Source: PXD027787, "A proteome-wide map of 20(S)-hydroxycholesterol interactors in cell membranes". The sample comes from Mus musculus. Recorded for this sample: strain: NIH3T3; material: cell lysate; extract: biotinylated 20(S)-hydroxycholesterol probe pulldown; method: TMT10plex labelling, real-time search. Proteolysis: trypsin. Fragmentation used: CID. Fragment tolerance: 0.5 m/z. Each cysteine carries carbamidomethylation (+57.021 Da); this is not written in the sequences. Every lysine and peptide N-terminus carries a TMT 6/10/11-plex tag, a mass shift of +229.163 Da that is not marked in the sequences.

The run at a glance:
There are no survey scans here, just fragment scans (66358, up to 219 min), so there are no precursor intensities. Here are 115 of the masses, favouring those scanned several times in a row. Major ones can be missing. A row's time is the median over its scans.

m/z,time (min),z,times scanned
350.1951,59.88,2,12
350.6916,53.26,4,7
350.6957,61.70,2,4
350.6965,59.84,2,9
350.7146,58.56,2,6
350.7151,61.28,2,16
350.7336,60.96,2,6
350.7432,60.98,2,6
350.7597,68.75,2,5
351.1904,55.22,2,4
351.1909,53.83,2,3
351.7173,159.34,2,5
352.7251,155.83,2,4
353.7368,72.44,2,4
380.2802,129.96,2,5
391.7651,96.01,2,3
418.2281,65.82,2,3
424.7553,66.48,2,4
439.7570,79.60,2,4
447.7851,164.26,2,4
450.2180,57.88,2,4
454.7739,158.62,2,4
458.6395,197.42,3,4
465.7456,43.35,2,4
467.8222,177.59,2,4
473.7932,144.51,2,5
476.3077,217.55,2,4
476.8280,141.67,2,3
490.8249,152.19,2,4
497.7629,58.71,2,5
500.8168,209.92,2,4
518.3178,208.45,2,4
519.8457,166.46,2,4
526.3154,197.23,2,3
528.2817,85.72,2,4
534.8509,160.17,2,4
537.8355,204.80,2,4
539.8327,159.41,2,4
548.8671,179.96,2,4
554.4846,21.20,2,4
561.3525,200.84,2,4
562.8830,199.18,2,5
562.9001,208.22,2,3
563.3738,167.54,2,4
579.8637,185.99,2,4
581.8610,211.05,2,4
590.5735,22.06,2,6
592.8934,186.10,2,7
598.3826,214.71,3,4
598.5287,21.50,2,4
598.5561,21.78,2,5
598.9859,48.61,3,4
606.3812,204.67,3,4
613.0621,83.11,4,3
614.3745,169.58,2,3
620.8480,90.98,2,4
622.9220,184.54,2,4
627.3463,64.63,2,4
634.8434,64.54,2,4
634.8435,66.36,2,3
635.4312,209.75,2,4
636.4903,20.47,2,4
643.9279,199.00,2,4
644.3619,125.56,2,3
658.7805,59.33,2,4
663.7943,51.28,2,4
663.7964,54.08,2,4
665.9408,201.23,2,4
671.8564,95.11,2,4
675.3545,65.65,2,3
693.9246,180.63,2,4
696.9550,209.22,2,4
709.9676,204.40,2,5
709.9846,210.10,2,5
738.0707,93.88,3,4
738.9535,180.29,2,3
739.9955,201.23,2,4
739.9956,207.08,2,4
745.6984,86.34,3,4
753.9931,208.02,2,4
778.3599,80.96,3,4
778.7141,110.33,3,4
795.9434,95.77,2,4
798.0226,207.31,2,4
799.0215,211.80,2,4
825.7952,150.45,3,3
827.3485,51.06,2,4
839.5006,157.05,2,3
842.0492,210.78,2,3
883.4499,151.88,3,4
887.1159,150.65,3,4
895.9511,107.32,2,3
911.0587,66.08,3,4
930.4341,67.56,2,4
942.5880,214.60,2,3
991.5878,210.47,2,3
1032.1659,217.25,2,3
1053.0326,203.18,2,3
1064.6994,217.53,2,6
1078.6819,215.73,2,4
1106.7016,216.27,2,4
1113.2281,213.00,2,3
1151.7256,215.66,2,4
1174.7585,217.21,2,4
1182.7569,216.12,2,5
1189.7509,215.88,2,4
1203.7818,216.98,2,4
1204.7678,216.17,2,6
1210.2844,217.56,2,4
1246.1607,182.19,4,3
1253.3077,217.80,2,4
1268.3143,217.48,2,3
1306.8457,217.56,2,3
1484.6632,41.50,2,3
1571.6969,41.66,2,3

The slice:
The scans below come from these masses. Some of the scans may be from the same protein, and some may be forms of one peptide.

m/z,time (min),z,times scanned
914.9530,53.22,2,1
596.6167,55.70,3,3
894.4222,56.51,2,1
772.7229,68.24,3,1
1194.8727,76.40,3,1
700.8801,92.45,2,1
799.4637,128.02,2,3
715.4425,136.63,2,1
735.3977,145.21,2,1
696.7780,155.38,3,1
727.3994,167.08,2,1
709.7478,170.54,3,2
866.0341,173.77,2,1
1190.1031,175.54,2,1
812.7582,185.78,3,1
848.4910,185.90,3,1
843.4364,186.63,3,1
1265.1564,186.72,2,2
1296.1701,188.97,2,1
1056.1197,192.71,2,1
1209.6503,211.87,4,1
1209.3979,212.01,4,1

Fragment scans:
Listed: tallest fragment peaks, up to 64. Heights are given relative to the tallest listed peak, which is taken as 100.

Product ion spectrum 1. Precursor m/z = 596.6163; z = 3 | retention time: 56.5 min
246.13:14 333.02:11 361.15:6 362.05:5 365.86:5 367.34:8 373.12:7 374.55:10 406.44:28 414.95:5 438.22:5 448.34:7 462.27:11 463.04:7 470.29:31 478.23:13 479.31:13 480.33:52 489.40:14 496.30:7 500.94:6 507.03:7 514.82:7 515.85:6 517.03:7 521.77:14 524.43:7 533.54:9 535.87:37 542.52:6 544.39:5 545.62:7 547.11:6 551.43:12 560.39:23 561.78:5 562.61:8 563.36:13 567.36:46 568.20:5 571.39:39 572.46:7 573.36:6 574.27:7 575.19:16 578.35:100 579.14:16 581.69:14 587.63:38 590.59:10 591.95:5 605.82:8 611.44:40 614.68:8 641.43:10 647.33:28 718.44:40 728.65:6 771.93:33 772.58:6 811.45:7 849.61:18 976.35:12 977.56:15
Ions assigned:
246.13 y2
333.02 b4²⁺
361.15 y3
367.34 b1
406.44 b5²⁺
470.29 b6²⁺
478.23 b2-H2O
489.40 y4 or y9²⁺
496.30 b2
535.87 b7²⁺
560.39 y5
562.61 b8-H2O²⁺ or y10²⁺
567.36 b3
568.20 b3 M+1
571.39 b8²⁺
611.44 y11²⁺
641.43 b10-H2O²⁺
647.33 y6
718.44 y7
771.93 b12²⁺
811.45 b5
849.61 y8
977.56 y9
Candidate peptides:
1. HEAPM[Oxidation]QMASAQDAR [secure, 99%]

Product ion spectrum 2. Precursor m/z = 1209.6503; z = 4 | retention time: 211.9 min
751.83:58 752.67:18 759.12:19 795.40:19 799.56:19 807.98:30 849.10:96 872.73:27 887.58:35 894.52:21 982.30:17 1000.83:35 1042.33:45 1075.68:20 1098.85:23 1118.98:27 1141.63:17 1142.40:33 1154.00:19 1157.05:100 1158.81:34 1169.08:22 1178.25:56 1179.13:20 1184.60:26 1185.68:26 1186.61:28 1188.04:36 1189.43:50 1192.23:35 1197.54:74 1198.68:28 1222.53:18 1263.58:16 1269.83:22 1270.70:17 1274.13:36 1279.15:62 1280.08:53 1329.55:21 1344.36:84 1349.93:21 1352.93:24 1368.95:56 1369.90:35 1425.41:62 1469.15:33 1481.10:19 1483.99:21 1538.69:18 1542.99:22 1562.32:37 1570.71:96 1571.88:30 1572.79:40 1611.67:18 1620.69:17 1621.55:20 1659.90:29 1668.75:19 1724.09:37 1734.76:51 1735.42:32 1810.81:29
Ions assigned:
751.83 y9²⁺
872.73 y11²⁺
887.58 b7
1000.83 b8
1075.68 b19²⁺
1189.43 y26³⁺
1197.54 y16²⁺
1269.83 b11
1270.70 b11 M+1
1279.15 y29³⁺ or y17²⁺
1368.95 b12
1369.90 b12 M+1
1481.10 b25-H2O²⁺
1483.99 y9-H2O
1570.71 y22²⁺
Candidate peptides:
1. TGLSGLEIGVLVNNVGM[Oxidation]SYEYPEYFLEIPDLDNTIKK at M+1 [favoured, 70%]
2. TGLSGLEIGVLVN[Deamidated]NVGM[Oxidation]SYEYPEYFLEIPDLDNTIKK [outside chance, 10%]
3. TGLSGLEIGVLVNN[Deamidated]VGM[Oxidation]SYEYPEYFLEIPDLDNTIKK [outside chance, 5%]
Deamidation and a 13C precursor both add about 1 Da.

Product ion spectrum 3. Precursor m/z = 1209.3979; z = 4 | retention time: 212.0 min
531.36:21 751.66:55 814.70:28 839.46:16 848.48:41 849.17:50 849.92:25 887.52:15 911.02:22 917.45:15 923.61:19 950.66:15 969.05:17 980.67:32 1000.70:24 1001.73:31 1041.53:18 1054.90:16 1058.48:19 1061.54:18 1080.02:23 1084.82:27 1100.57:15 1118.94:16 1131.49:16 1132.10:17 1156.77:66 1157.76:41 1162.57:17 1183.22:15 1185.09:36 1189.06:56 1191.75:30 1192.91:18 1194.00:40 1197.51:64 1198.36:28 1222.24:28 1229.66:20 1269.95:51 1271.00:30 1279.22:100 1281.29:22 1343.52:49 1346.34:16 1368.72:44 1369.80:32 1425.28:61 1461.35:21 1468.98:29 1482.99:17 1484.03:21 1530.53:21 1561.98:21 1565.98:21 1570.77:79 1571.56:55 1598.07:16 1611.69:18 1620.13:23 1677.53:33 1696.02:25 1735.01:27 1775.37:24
Ions assigned:
531.36 y5²⁺
751.66 y9²⁺
887.52 b7
950.66 b17²⁺ or y19³⁺
1000.70 b8
1061.54 y5
1156.77 b10
1157.76 b10 M+1
1197.51 y16²⁺
1269.95 b11
1271.00 b11 M+1
1343.52 y18²⁺
1368.72 b12
1369.80 b12 M+1
1482.99 b13
1484.03 y9-H2O
1570.77 y22²⁺
1598.07 y10-NH3
1620.13 y23²⁺
1696.02 b15
1735.01 b16-H2O
Candidate peptides:
1. TGLSGLEIGVLVNNVGM[Oxidation]SYEYPEYFLEIPDLDNTIKK [probable, 90%]

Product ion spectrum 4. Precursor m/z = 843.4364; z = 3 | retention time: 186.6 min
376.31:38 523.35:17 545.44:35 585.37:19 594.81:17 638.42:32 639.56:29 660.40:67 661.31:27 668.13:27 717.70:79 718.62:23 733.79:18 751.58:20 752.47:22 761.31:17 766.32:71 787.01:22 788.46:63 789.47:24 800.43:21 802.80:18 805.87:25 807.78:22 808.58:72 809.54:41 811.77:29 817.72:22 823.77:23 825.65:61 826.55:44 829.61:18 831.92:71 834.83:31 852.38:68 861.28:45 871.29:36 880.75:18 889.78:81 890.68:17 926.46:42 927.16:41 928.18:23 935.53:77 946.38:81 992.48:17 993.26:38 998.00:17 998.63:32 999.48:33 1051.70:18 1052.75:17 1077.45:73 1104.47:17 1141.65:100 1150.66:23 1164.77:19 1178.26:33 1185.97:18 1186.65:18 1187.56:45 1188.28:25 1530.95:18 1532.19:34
Ions assigned:
376.31 y1
523.35 y2
585.37 b9-H2O²⁺
638.42 y3
668.13 b10²⁺
717.70 b11²⁺
751.58 y4
761.31 b12²⁺
808.58 y5
809.54 y5 M+1
811.77 b13²⁺
861.28 b14²⁺
889.78 b15²⁺
946.38 b16²⁺
1077.45 b18²⁺
1187.56 b9
Candidate peptides:
1. YADDSFTSAFVSTVGIDFK [probable, 90%]

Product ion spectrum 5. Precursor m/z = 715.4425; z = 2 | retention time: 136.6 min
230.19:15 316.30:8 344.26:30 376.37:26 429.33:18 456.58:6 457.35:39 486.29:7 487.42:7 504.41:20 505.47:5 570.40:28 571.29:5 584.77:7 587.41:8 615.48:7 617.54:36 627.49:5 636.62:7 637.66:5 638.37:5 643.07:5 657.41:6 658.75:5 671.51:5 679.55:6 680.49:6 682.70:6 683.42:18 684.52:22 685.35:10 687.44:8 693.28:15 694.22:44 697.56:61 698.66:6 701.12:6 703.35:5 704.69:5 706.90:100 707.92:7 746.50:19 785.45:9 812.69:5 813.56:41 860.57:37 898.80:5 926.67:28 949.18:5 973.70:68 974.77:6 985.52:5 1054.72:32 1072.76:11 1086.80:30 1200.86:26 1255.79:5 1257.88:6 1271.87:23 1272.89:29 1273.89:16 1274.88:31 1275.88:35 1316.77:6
Ions assigned:
376.37 y1
487.42 y2-NH3
504.41 y2
505.47 y2 M+1
570.40 b3
571.29 b3 M+1
617.54 y3
657.41 a4
706.90 parent-H2O²⁺
813.56 b5
860.57 y5
926.67 b6
1054.72 b7
Candidate peptides:
1. LVQDQLQK [outside chance, 35%]
2. NILDQLQK [outside chance, 15%]
3. NILDQQLK [outside chance, 10%]

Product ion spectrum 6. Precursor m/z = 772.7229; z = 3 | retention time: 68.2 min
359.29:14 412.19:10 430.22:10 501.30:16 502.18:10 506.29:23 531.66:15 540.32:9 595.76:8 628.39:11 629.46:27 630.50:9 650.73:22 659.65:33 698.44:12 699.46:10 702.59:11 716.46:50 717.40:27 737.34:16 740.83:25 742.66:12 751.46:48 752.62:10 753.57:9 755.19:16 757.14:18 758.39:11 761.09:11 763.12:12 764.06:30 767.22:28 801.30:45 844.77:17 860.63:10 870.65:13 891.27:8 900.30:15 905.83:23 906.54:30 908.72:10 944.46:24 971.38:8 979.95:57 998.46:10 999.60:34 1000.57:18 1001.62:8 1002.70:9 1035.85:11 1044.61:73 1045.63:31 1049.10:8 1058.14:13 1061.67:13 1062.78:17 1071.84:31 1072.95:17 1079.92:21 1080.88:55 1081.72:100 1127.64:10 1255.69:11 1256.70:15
Ions assigned:
359.29 b1
430.22 b2
501.30 b3
506.29 y4
531.66 y10²⁺
595.76 y11²⁺
628.39 b10²⁺
629.46 b4
630.50 b4 M+1
659.65 y12²⁺
698.44 b5-H2O
716.46 b5
717.40 b5 M+1
755.19 b13-H2O²⁺
764.06 b13²⁺
801.30 y15²⁺
844.77 y16²⁺
870.65 b7
908.72 y17²⁺
979.95 y19²⁺
998.46 b18²⁺
999.60 b8
1000.57 b8 M+1
1061.67 y10
1062.78 b19-H2O²⁺
1071.84 b19²⁺
1127.64 b9
1255.69 b10
Candidate peptides:
1. EAAQSPGEQQPSSAGRPSFR [secure, 99%]

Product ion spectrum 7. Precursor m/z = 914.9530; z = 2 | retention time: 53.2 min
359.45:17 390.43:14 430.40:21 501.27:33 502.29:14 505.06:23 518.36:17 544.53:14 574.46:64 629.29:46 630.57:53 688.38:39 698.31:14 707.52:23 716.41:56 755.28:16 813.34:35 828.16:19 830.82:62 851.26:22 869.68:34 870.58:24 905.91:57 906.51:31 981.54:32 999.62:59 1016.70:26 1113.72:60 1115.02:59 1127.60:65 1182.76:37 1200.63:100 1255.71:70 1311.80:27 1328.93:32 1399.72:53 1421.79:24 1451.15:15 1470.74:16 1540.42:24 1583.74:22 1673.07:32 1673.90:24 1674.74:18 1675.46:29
Against scan 6, this peptide measures about 487.26 Da lighter. The peaks in common include scan 6's b1, b2, b3, b4, b5, b8, b9 and b10. Shifted by that mass: scan 6's y10 to 574.46 (y6 here).
Ions assigned:
359.45 b1
390.43 y4
430.40 b2
501.27 b3
502.29 b3 M+1
574.46 y6
629.29 b4
698.31 b5-H2O
716.41 b5
813.34 b6
830.82 y8
905.91 parent-H2O²⁺
981.54 b8-H2O
999.62 b8
1016.70 y10
1113.72 y11
1127.60 b9
1200.63 y12
1255.71 b10
1311.80 y13-NH3
1328.93 y13
1399.72 y14
1421.79 b12-H2O
1470.74 y15
Candidate peptides:
1. EAAQSPGEQQPSSAGR [secure, 99%]

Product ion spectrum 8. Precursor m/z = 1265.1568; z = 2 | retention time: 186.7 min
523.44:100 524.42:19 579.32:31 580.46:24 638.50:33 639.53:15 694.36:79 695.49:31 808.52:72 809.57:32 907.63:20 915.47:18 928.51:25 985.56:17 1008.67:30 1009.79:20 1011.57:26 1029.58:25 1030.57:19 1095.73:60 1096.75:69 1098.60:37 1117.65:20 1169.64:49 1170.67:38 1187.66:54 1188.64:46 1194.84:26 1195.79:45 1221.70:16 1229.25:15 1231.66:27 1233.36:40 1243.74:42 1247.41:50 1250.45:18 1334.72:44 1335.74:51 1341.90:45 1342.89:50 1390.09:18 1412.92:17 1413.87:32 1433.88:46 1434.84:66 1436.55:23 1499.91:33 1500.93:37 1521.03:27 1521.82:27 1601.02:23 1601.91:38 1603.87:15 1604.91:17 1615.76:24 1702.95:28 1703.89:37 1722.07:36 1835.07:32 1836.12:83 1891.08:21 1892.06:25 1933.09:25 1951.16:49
Ions assigned:
523.44 y2
524.42 y2 M+1
579.32 b3
638.50 y3
639.53 y3 M+1
694.36 b4
695.49 b4 M+1
808.52 y5
809.57 y5 M+1
907.63 y6
928.51 b6
1008.67 y7
1009.79 y7 M+1
1011.57 b7-H2O
1029.58 b7
1030.57 b7 M+1
1095.73 y8
1098.60 b8-H2O
1169.64 b9-H2O
1170.67 b9-H2O M+1
1187.66 b9
1188.64 b9 M+1
1194.84 y9
1334.72 b10
1341.90 y10
1412.92 y11
1433.88 b11
1499.91 y12
1500.93 y12 M+1
1601.02 y13
1603.87 b13-H2O
1702.95 b14-H2O
1835.07 y15
1891.08 b16
1892.06 b16 M+1
1933.09 y16-NH3
Candidate peptides:
1. YADDSFTSAFVSTVGIDFK at M+1 [secure, 99%]

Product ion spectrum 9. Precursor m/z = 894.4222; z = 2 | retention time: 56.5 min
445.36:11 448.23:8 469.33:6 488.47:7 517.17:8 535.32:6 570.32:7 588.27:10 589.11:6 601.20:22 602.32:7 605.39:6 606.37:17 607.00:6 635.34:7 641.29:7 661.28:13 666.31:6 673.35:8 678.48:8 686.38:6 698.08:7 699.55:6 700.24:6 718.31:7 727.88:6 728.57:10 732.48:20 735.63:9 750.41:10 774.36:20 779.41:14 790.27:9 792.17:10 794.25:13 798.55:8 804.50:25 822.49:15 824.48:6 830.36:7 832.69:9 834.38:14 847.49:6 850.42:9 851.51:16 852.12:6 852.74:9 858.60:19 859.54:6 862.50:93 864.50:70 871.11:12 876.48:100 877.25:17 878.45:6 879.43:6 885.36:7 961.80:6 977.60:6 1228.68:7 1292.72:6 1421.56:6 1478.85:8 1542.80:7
Ions assigned:
700.24 y7-H2O
718.31 y7
885.36 parent-H2O²⁺
977.60 y9
1228.68 b9
1292.72 y12
1421.56 y13
1542.80 b12
Candidate peptides:
1. HEAPM[Oxidation]QMASAQDAR [favoured, 80%]
2. HEAPMQM[Oxidation]ASAQDAR [outside chance, 10%]
The site of the modification is ambiguous.

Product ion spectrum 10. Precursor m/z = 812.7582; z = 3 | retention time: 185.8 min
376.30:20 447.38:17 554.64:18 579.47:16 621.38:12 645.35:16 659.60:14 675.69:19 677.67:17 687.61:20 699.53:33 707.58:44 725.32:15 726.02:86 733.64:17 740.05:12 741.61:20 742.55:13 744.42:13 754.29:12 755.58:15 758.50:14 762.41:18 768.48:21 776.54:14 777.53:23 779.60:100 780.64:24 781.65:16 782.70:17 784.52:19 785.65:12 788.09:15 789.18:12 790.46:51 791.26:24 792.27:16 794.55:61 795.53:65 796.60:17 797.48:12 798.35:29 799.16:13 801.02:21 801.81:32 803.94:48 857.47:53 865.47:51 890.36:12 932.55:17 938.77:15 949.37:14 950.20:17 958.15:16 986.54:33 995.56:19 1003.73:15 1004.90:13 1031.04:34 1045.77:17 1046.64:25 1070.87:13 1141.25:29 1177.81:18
Ions assigned:
376.30 y1
645.35 b3
677.67 y9²⁺
707.58 y4
726.02 y10²⁺
790.46 y11²⁺
857.47 b5
865.47 b12²⁺
986.54 b6
1031.04 b15²⁺
1046.64 y15²⁺
Candidate peptides:
1. DWNPDEPRDFIDAFLK [secure, 98%]

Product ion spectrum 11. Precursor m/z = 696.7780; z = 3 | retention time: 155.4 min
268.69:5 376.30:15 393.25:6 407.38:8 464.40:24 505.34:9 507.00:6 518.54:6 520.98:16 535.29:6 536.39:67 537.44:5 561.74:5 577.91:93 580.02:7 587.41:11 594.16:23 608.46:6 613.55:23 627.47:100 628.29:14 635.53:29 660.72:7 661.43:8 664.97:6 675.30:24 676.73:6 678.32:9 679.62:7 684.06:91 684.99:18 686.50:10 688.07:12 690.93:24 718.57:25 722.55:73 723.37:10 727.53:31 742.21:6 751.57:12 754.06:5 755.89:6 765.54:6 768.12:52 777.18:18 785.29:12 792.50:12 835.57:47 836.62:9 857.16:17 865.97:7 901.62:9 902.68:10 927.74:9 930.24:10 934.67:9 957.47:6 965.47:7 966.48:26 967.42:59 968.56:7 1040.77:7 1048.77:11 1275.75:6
Ions assigned:
268.69 y2²⁺
376.30 y1
407.38 b3²⁺
464.40 b4²⁺
520.98 b5²⁺
536.39 y2
537.44 y2 M+1
577.91 b6²⁺
587.41 b1
627.47 b7²⁺
635.53 y3
675.30 b8-H2O²⁺
684.06 b8²⁺
690.93 parent-H2O³⁺
718.57 b9-H2O²⁺
722.55 y4
723.37 y4 M+1
727.53 b9²⁺
751.57 y11²⁺
768.12 b10-H2O²⁺
777.18 b10²⁺
835.57 y5
836.62 y5 M+1
857.16 b11²⁺
927.74 b4
934.67 y6
1040.77 b5
1048.77 y7
1275.75 y9
Candidate peptides:
1. KLININVLSVCK [secure, 99%]

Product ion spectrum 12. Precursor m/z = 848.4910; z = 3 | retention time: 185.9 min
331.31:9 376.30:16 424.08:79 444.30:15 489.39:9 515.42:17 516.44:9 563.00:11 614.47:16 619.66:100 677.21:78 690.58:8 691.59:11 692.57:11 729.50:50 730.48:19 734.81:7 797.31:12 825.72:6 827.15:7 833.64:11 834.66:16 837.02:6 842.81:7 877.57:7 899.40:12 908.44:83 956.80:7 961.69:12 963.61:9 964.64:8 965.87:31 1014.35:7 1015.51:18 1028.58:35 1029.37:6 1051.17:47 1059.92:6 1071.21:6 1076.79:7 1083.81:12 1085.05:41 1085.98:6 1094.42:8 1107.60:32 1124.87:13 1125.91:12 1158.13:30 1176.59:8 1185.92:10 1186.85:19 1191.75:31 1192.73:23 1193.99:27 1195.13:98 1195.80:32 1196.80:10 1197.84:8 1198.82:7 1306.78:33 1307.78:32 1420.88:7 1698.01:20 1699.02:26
Ions assigned:
331.31 b1
376.30 y1
424.08 y3²⁺
444.30 b2
489.39 y2
515.42 b3
563.00 y5²⁺
614.47 b4
619.66 y6²⁺
677.21 y13³⁺ or y7²⁺
729.50 b5
730.48 b5 M+1
734.81 y8²⁺
825.72 y10-H2O²⁺
834.66 y10²⁺
842.81 parent-H2O³⁺
908.44 y11²⁺
956.80 y12-H2O²⁺
961.69 y4
963.61 b7
965.87 y12²⁺
1015.51 y13²⁺
1076.79 b8
1085.05 b15²⁺
1107.60 y15²⁺
1124.87 y5
1191.75 b9
1192.73 b9 M+1
1306.78 b10
1307.78 b10 M+1
1698.01 b13
1699.02 b13 M+1
Candidate peptides:
1. TIAVDFSLDDIYDKIK [secure, 99%]

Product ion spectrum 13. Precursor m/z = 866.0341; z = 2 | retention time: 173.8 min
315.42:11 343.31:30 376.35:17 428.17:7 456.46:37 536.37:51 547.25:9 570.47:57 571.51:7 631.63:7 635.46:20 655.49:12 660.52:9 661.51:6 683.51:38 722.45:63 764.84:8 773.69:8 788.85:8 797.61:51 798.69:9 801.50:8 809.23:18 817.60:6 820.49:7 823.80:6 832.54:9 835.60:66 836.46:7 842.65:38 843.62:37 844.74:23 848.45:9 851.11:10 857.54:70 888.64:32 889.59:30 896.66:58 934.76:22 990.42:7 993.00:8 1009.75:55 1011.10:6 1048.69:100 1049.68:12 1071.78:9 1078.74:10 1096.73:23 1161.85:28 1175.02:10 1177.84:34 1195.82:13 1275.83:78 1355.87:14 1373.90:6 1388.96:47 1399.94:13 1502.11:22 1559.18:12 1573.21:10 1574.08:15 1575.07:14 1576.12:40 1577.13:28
Compared with scan 11, this peptide measures about 357.26 Da lighter. The peaks in common include that scan's y1, y2, y3, y4, y5, y6, y7 and y9. Moved by the same mass: that scan's b4 to 570.47 (b3 here), b5 to 683.51 (b4 here).
Ions assigned:
315.42 a1
343.31 b1
376.35 y1
456.46 b2
536.37 y2
570.47 b3
571.51 b3 M+1
635.46 y3
655.49 a4
683.51 b4
722.45 y4
797.61 b5
798.69 b5 M+1
817.60 y5-H2O
835.60 y5
836.46 y5 M+1
896.66 b6
934.76 y6
1009.75 b7
1048.69 y7
1049.68 y7 M+1
1078.74 b8-H2O
1096.73 b8
1161.85 y8
1177.84 b9-H2O
1195.82 b9
1275.83 y9
1355.87 b10
1388.96 y10
Candidate peptides:
1. LININVLSVCK [secure, 99%]

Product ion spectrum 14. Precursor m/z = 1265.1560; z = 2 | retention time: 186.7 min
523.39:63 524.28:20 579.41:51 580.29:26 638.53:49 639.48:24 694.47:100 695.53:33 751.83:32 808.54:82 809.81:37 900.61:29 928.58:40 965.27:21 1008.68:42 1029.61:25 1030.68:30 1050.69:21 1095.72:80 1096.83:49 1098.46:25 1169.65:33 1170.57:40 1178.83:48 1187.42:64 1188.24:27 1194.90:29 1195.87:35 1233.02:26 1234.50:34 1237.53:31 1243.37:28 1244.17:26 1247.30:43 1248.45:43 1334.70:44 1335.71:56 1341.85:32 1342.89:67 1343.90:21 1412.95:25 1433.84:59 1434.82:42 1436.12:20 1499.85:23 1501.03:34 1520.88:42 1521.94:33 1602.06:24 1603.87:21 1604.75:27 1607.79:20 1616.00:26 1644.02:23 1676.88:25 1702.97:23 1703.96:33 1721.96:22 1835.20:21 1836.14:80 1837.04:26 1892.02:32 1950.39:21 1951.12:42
Ions assigned:
523.39 y2
524.28 y2 M+1
579.41 b3
638.53 y3
639.48 y3 M+1
694.47 b4
695.53 b4 M+1
808.54 y5
900.61 a6
928.58 b6
1008.68 y7
1029.61 b7
1095.72 y8
1096.83 y8 M+1
1098.46 b8-H2O
1169.65 b9-H2O
1194.90 y9
1334.70 b10
1341.85 y10
1412.95 y11
1433.84 b11
1434.82 b11 M+1
1499.85 y12
1520.88 b12
1521.94 b12 M+1
1603.87 b13-H2O
1702.97 b14-H2O
1835.20 y15
1950.39 y16
Candidate peptides:
1. YADDSFTSAFVSTVGIDFK at M+1 [secure, 99%]

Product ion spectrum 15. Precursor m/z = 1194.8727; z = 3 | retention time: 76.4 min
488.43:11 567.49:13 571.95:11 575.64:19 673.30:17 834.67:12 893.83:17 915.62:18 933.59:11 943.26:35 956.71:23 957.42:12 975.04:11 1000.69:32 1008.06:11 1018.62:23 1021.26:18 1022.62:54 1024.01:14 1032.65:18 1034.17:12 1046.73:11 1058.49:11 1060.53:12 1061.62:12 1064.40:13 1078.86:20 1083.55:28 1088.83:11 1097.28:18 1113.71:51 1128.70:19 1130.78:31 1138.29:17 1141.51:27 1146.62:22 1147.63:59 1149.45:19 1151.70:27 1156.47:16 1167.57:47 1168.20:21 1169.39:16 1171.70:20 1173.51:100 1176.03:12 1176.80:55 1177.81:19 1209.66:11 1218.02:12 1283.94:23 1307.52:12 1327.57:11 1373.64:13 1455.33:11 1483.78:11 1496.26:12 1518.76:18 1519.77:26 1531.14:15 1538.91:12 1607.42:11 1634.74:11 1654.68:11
Ions assigned:
488.43 y4
1008.06 y18²⁺
1018.62 y10
1113.71 a9
1147.63 y11
1151.70 b19-H2O²⁺
1156.47 y21²⁺
1218.02 b20²⁺
1373.64 y13-NH3
1519.77 y14
1538.91 b27-H2O²⁺
1634.74 y15
Candidate peptides:
1. TAM[Oxidation]STPHVAEPAENEHDEQDEN[Deamidated]GAEASAELR at M+1 [outside chance, 25%]
2. TAM[Oxidation]STPHVAEPAENEHDEQDENGAEASAELR at M+2 [outside chance, 10%]
Deamidation and a 13C precursor both add about 1 Da.

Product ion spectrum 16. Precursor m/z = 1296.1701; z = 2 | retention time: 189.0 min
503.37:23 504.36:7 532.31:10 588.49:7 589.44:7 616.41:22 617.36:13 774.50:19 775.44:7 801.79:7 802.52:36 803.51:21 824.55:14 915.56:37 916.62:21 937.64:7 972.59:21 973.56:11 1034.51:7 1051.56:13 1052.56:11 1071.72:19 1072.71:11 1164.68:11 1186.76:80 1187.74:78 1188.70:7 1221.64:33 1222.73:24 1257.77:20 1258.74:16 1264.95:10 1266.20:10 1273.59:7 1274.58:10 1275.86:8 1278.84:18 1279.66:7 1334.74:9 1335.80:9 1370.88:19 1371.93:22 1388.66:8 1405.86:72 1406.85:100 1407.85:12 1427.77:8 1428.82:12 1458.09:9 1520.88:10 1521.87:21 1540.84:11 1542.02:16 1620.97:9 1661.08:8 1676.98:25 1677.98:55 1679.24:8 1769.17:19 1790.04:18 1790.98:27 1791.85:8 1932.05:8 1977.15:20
Ions assigned:
503.37 b3
504.36 b3 M+1
532.31 y4
588.49 a4
616.41 b4
774.50 a5
802.52 b5
803.51 b5 M+1
824.55 y6
915.56 b6
916.62 b6 M+1
937.64 y7
972.59 b7
973.56 b7 M+1
1034.51 y8-NH3
1051.56 y8
1052.56 y8 M+1
1071.72 b8
1072.71 b8 M+1
1164.68 y9
1186.76 b9
1221.64 y10
1222.73 y10 M+1
1257.77 b10
1258.74 b10 M+1
1334.74 y11
1335.80 y11 M+1
1370.88 b11
1388.66 y12-NH3
1405.86 y12
1427.77 b12
1520.88 y13
1540.84 b13
1676.98 y15
1790.04 y16
Candidate peptides:
1. GSELWLGVDALGLNIYEQNDR [secure, 99%]

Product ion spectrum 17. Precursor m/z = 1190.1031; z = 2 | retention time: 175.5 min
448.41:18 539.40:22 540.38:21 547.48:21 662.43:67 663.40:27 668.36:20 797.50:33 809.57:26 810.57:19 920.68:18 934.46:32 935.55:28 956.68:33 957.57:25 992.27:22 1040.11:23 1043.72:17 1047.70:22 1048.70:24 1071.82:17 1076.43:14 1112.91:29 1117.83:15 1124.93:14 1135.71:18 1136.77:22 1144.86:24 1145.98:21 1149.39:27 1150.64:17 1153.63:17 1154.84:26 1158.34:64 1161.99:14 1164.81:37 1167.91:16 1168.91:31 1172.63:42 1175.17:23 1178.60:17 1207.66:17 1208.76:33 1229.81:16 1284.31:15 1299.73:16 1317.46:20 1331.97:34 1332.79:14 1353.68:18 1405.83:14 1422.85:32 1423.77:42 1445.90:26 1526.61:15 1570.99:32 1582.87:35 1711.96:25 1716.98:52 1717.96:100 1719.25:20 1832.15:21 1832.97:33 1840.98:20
Ions assigned:
448.41 b2
539.40 y2
547.48 b3
662.43 b4
663.40 b4 M+1
668.36 y3
797.50 y4
809.57 b5
934.46 y5
956.68 b6
957.57 b6 M+1
1040.11 y14²⁺
1043.72 b7
1047.70 y6
1172.63 b8
1207.66 y7
1405.83 y9-H2O
1423.77 y9
1445.90 b10
1570.99 y10
1582.87 b11
1711.96 b12
1717.96 y11
1832.97 y12
1840.98 b13
Candidate peptides:
1. AFVDFFSQ[Deamidated]CLHEEYK [favoured, 80%]
2. AFVDFFSQCLHEEYK at M+1 [outside chance, 5%]
Deamidation and a 13C precursor both add about 1 Da.

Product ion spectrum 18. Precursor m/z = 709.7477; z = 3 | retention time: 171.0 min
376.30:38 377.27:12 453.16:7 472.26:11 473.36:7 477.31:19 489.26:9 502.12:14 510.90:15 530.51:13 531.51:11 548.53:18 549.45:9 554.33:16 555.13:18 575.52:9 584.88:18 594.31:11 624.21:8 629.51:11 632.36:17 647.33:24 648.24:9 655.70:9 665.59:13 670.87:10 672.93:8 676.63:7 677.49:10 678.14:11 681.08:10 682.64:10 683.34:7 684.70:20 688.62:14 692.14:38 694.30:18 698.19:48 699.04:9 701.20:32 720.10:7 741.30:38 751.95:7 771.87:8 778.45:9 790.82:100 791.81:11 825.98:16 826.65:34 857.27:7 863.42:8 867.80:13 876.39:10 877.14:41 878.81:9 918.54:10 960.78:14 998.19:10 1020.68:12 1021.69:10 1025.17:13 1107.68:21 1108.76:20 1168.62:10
Ions assigned:
376.30 y1
377.27 y1 M+1
477.31 y2
510.90 y7²⁺
548.53 y3
554.33 b8²⁺
647.33 y4
648.24 y4 M+1
677.49 y10²⁺
684.70 b10²⁺
741.30 b11²⁺ or y11²⁺
790.82 b12²⁺ or y12²⁺
825.98 b13²⁺
960.78 b7
1020.68 y7
1021.69 y7 M+1
1107.68 b8
Candidate peptides:
1. GIFVQSVM[Oxidation]PYLVATK [secure, 99%]

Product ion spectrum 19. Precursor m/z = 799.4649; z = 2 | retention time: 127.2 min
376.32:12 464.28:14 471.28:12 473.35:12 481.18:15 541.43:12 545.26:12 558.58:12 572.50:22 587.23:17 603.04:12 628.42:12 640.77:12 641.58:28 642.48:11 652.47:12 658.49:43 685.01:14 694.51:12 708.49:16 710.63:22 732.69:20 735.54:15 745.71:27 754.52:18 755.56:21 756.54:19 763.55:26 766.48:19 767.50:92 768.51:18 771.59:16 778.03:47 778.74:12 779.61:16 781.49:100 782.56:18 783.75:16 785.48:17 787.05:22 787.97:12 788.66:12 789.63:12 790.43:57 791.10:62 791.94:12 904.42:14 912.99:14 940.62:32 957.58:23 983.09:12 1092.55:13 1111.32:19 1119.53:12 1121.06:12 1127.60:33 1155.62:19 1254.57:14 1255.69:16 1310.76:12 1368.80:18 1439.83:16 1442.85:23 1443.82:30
Ions assigned:
471.28 b2
628.42 y11²⁺
641.58 b4
642.48 b4 M+1
658.49 y5
754.52 b5
790.43 parent-H2O²⁺
940.62 b7
957.58 y8
1127.60 y10
1255.69 y11
1310.76 b10
Candidate peptides:
1. LQAVLADNQQLR [secure, 98%]

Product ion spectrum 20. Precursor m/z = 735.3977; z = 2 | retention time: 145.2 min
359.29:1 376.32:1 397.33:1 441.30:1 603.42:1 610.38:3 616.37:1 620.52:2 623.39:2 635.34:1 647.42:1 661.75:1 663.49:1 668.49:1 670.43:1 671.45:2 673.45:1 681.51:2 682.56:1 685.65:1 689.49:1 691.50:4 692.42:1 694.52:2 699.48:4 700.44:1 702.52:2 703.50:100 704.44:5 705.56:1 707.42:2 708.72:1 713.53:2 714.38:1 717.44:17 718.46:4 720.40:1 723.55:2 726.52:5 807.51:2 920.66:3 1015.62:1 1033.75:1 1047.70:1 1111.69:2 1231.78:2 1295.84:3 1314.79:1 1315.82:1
Ions assigned:
717.44 y6-NH3
726.52 parent-H2O²⁺
920.66 b6
1295.84 b9
Candidate peptides:
1. ETYLAILM[Oxidation]DR [secure, 99%]

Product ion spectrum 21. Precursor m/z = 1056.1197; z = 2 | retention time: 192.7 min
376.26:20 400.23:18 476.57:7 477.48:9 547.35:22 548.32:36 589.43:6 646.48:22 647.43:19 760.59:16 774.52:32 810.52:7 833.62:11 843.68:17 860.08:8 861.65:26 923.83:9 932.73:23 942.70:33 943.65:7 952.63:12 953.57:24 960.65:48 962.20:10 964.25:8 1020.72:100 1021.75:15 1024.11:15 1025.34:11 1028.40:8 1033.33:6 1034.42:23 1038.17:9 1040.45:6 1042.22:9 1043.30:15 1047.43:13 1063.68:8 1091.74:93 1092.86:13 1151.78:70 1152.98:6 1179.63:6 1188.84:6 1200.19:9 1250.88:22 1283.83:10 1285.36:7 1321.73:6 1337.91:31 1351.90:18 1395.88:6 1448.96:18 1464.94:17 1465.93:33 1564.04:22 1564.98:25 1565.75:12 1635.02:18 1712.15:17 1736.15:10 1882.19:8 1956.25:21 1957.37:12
Compared with scan 18, this peptide measures about 16.00 Da lighter. Recurring here: scan 18's b7, y1, y2, y3 and y7. Shifted by that mass: that scan's b8 to 1091.74.
Ions assigned:
376.26 y1
400.23 b2
477.48 y2
547.35 b3
548.32 y3
646.48 b4
760.59 y5
774.52 b5
833.62 a6
843.68 b6-H2O
861.65 b6
923.83 y6
932.73 a7
942.70 b7-H2O
960.65 b7
1020.72 y7
1021.75 y7 M+1
1047.43 parent-H2O²⁺
1063.68 a8
1091.74 b8
1092.86 b8 M+1
1151.78 y8
1152.98 y8 M+1
1188.84 b9
1250.88 y9
1337.91 y10
1351.90 b10
1448.96 y11-NH3
1464.94 b11
1465.93 y11
1564.04 b12
1564.98 y12
1635.02 b13
1712.15 y13
1736.15 b14
Candidate peptides:
1. GIFVQSVMPYLVATK [secure, 99%]

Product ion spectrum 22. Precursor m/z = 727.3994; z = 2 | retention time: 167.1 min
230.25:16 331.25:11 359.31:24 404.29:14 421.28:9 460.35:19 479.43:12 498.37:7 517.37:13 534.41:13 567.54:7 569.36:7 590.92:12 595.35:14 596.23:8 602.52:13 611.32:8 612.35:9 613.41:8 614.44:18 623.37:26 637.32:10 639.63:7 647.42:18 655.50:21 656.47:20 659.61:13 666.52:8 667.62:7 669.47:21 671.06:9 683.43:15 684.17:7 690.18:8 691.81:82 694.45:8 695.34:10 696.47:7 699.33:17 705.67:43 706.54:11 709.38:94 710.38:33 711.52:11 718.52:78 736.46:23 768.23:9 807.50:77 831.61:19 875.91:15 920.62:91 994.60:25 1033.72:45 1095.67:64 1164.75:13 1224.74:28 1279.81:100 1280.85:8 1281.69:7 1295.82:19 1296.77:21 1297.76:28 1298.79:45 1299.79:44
Ions assigned:
331.25 a1
359.31 b1
404.29 y3-NH3
421.28 y3
460.35 b2
517.37 y4-NH3
534.41 y4
595.35 a3
623.37 b3
647.42 y5
736.46 b4
807.50 b5
831.61 y7
920.62 b6
994.60 y8
1033.72 b7
1095.67 y9
1164.75 b8
1279.81 b9
1280.85 b9 M+1
Candidate peptides:
1. ETYLAILMDR [secure, 99%]

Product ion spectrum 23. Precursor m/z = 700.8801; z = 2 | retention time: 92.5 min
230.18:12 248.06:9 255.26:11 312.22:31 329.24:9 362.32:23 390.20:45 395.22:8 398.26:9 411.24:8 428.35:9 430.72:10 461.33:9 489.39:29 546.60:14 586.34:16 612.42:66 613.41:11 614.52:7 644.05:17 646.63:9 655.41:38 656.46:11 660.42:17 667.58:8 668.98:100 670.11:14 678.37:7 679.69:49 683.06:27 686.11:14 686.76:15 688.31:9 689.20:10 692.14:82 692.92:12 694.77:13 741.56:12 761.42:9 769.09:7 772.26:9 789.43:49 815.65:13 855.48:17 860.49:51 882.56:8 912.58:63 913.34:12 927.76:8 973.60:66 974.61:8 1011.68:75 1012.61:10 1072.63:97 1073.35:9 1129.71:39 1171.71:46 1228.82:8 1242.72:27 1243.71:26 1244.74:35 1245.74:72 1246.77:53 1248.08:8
Ions assigned:
255.26 y2-NH3
312.22 y3-NH3
329.24 y3
362.32 a1
390.20 b1
411.24 y4-NH3
428.35 y4
461.33 a2
489.39 b2
612.42 y6
613.41 y6 M+1
660.42 b4
692.14 parent-H2O²⁺
741.56 y7
761.42 a5
789.43 b5
855.48 y8
860.49 b6
912.58 y9
973.60 b7
974.61 b7 M+1
1011.68 y10
1012.61 y10 M+1
1072.63 b8
1129.71 b9
Candidate peptides:
1. CVGNEALVGPR [secure, 99%]

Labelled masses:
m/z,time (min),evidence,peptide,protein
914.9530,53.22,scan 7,EAAQSPGEQQPSSAGR,Atf6b
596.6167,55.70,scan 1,HEAPM[Oxidation]QMASAQDAR,Rab3c
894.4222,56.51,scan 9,HEAPM[Oxidation]QMASAQDAR (site uncertain),Rab3c
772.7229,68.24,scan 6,EAAQSPGEQQPSSAGRPSFR,Atf6b
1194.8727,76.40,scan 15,TAM[Oxidation]STPHVAEPAENEHDEQDEN[Deamidated]GAEASAELR at M+1 (only a guess),"Msn, if the peptide is right"
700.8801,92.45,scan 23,CVGNEALVGPR,Hsd17b12
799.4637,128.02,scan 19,LQAVLADNQQLR,Atf6b
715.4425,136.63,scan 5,LVQDQLQK (only a guess),-
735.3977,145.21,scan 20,ETYLAILM[Oxidation]DR,Suclg2
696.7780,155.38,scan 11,KLININVLSVCK,Hsd17b12
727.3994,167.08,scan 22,ETYLAILMDR,Suclg2
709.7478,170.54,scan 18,GIFVQSVM[Oxidation]PYLVATK,Hsd17b12
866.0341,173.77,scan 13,LININVLSVCK,Hsd17b12
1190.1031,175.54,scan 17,AFVDFFSQ[Deamidated]CLHEEYK (uncertain),Hsd17b12
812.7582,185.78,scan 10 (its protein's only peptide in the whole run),DWNPDEPRDFIDAFLK,Cyp2j6 (rests on one peptide)
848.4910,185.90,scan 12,TIAVDFSLDDIYDKIK,Hsd17b12
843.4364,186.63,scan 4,YADDSFTSAFVSTVGIDFK,Rab3c
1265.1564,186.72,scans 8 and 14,YADDSFTSAFVSTVGIDFK at M+1,Rab3c
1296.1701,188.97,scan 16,GSELWLGVDALGLNIYEQNDR,Msn
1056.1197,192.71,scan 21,GIFVQSVMPYLVATK,Hsd17b12
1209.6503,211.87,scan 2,TGLSGLEIGVLVNNVGM[Oxidation]SYEYPEYFLEIPDLDNTIKK at M+1 (uncertain),Hsd17b12
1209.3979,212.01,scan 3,TGLSGLEIGVLVNNVGM[Oxidation]SYEYPEYFLEIPDLDNTIKK,Hsd17b12

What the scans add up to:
- Scans 1, 4, 8, 9 and 14: 2 peptides of Ras-related protein Rab-3C (Rab3c, P62823). These scans cover residues 3-16 and 50-68 of its 227 residues.
- Scans 2, 3, 11, 12, 13, 17, 18, 21 and 23: 7 peptides of Very-long-chain 3-oxoacyl-CoA reductase (Hsd17b12, O70503). These scans cover residues 38-48, 104-167, 207-221 and 224-238 of its 312 residues.
- Scans 6, 7 and 19: 3 peptides of Cyclic AMP-dependent transcription factor ATF-6 beta (Atf6b, O35451). These scans cover residues 354-365 and 453-472 of its 699 residues.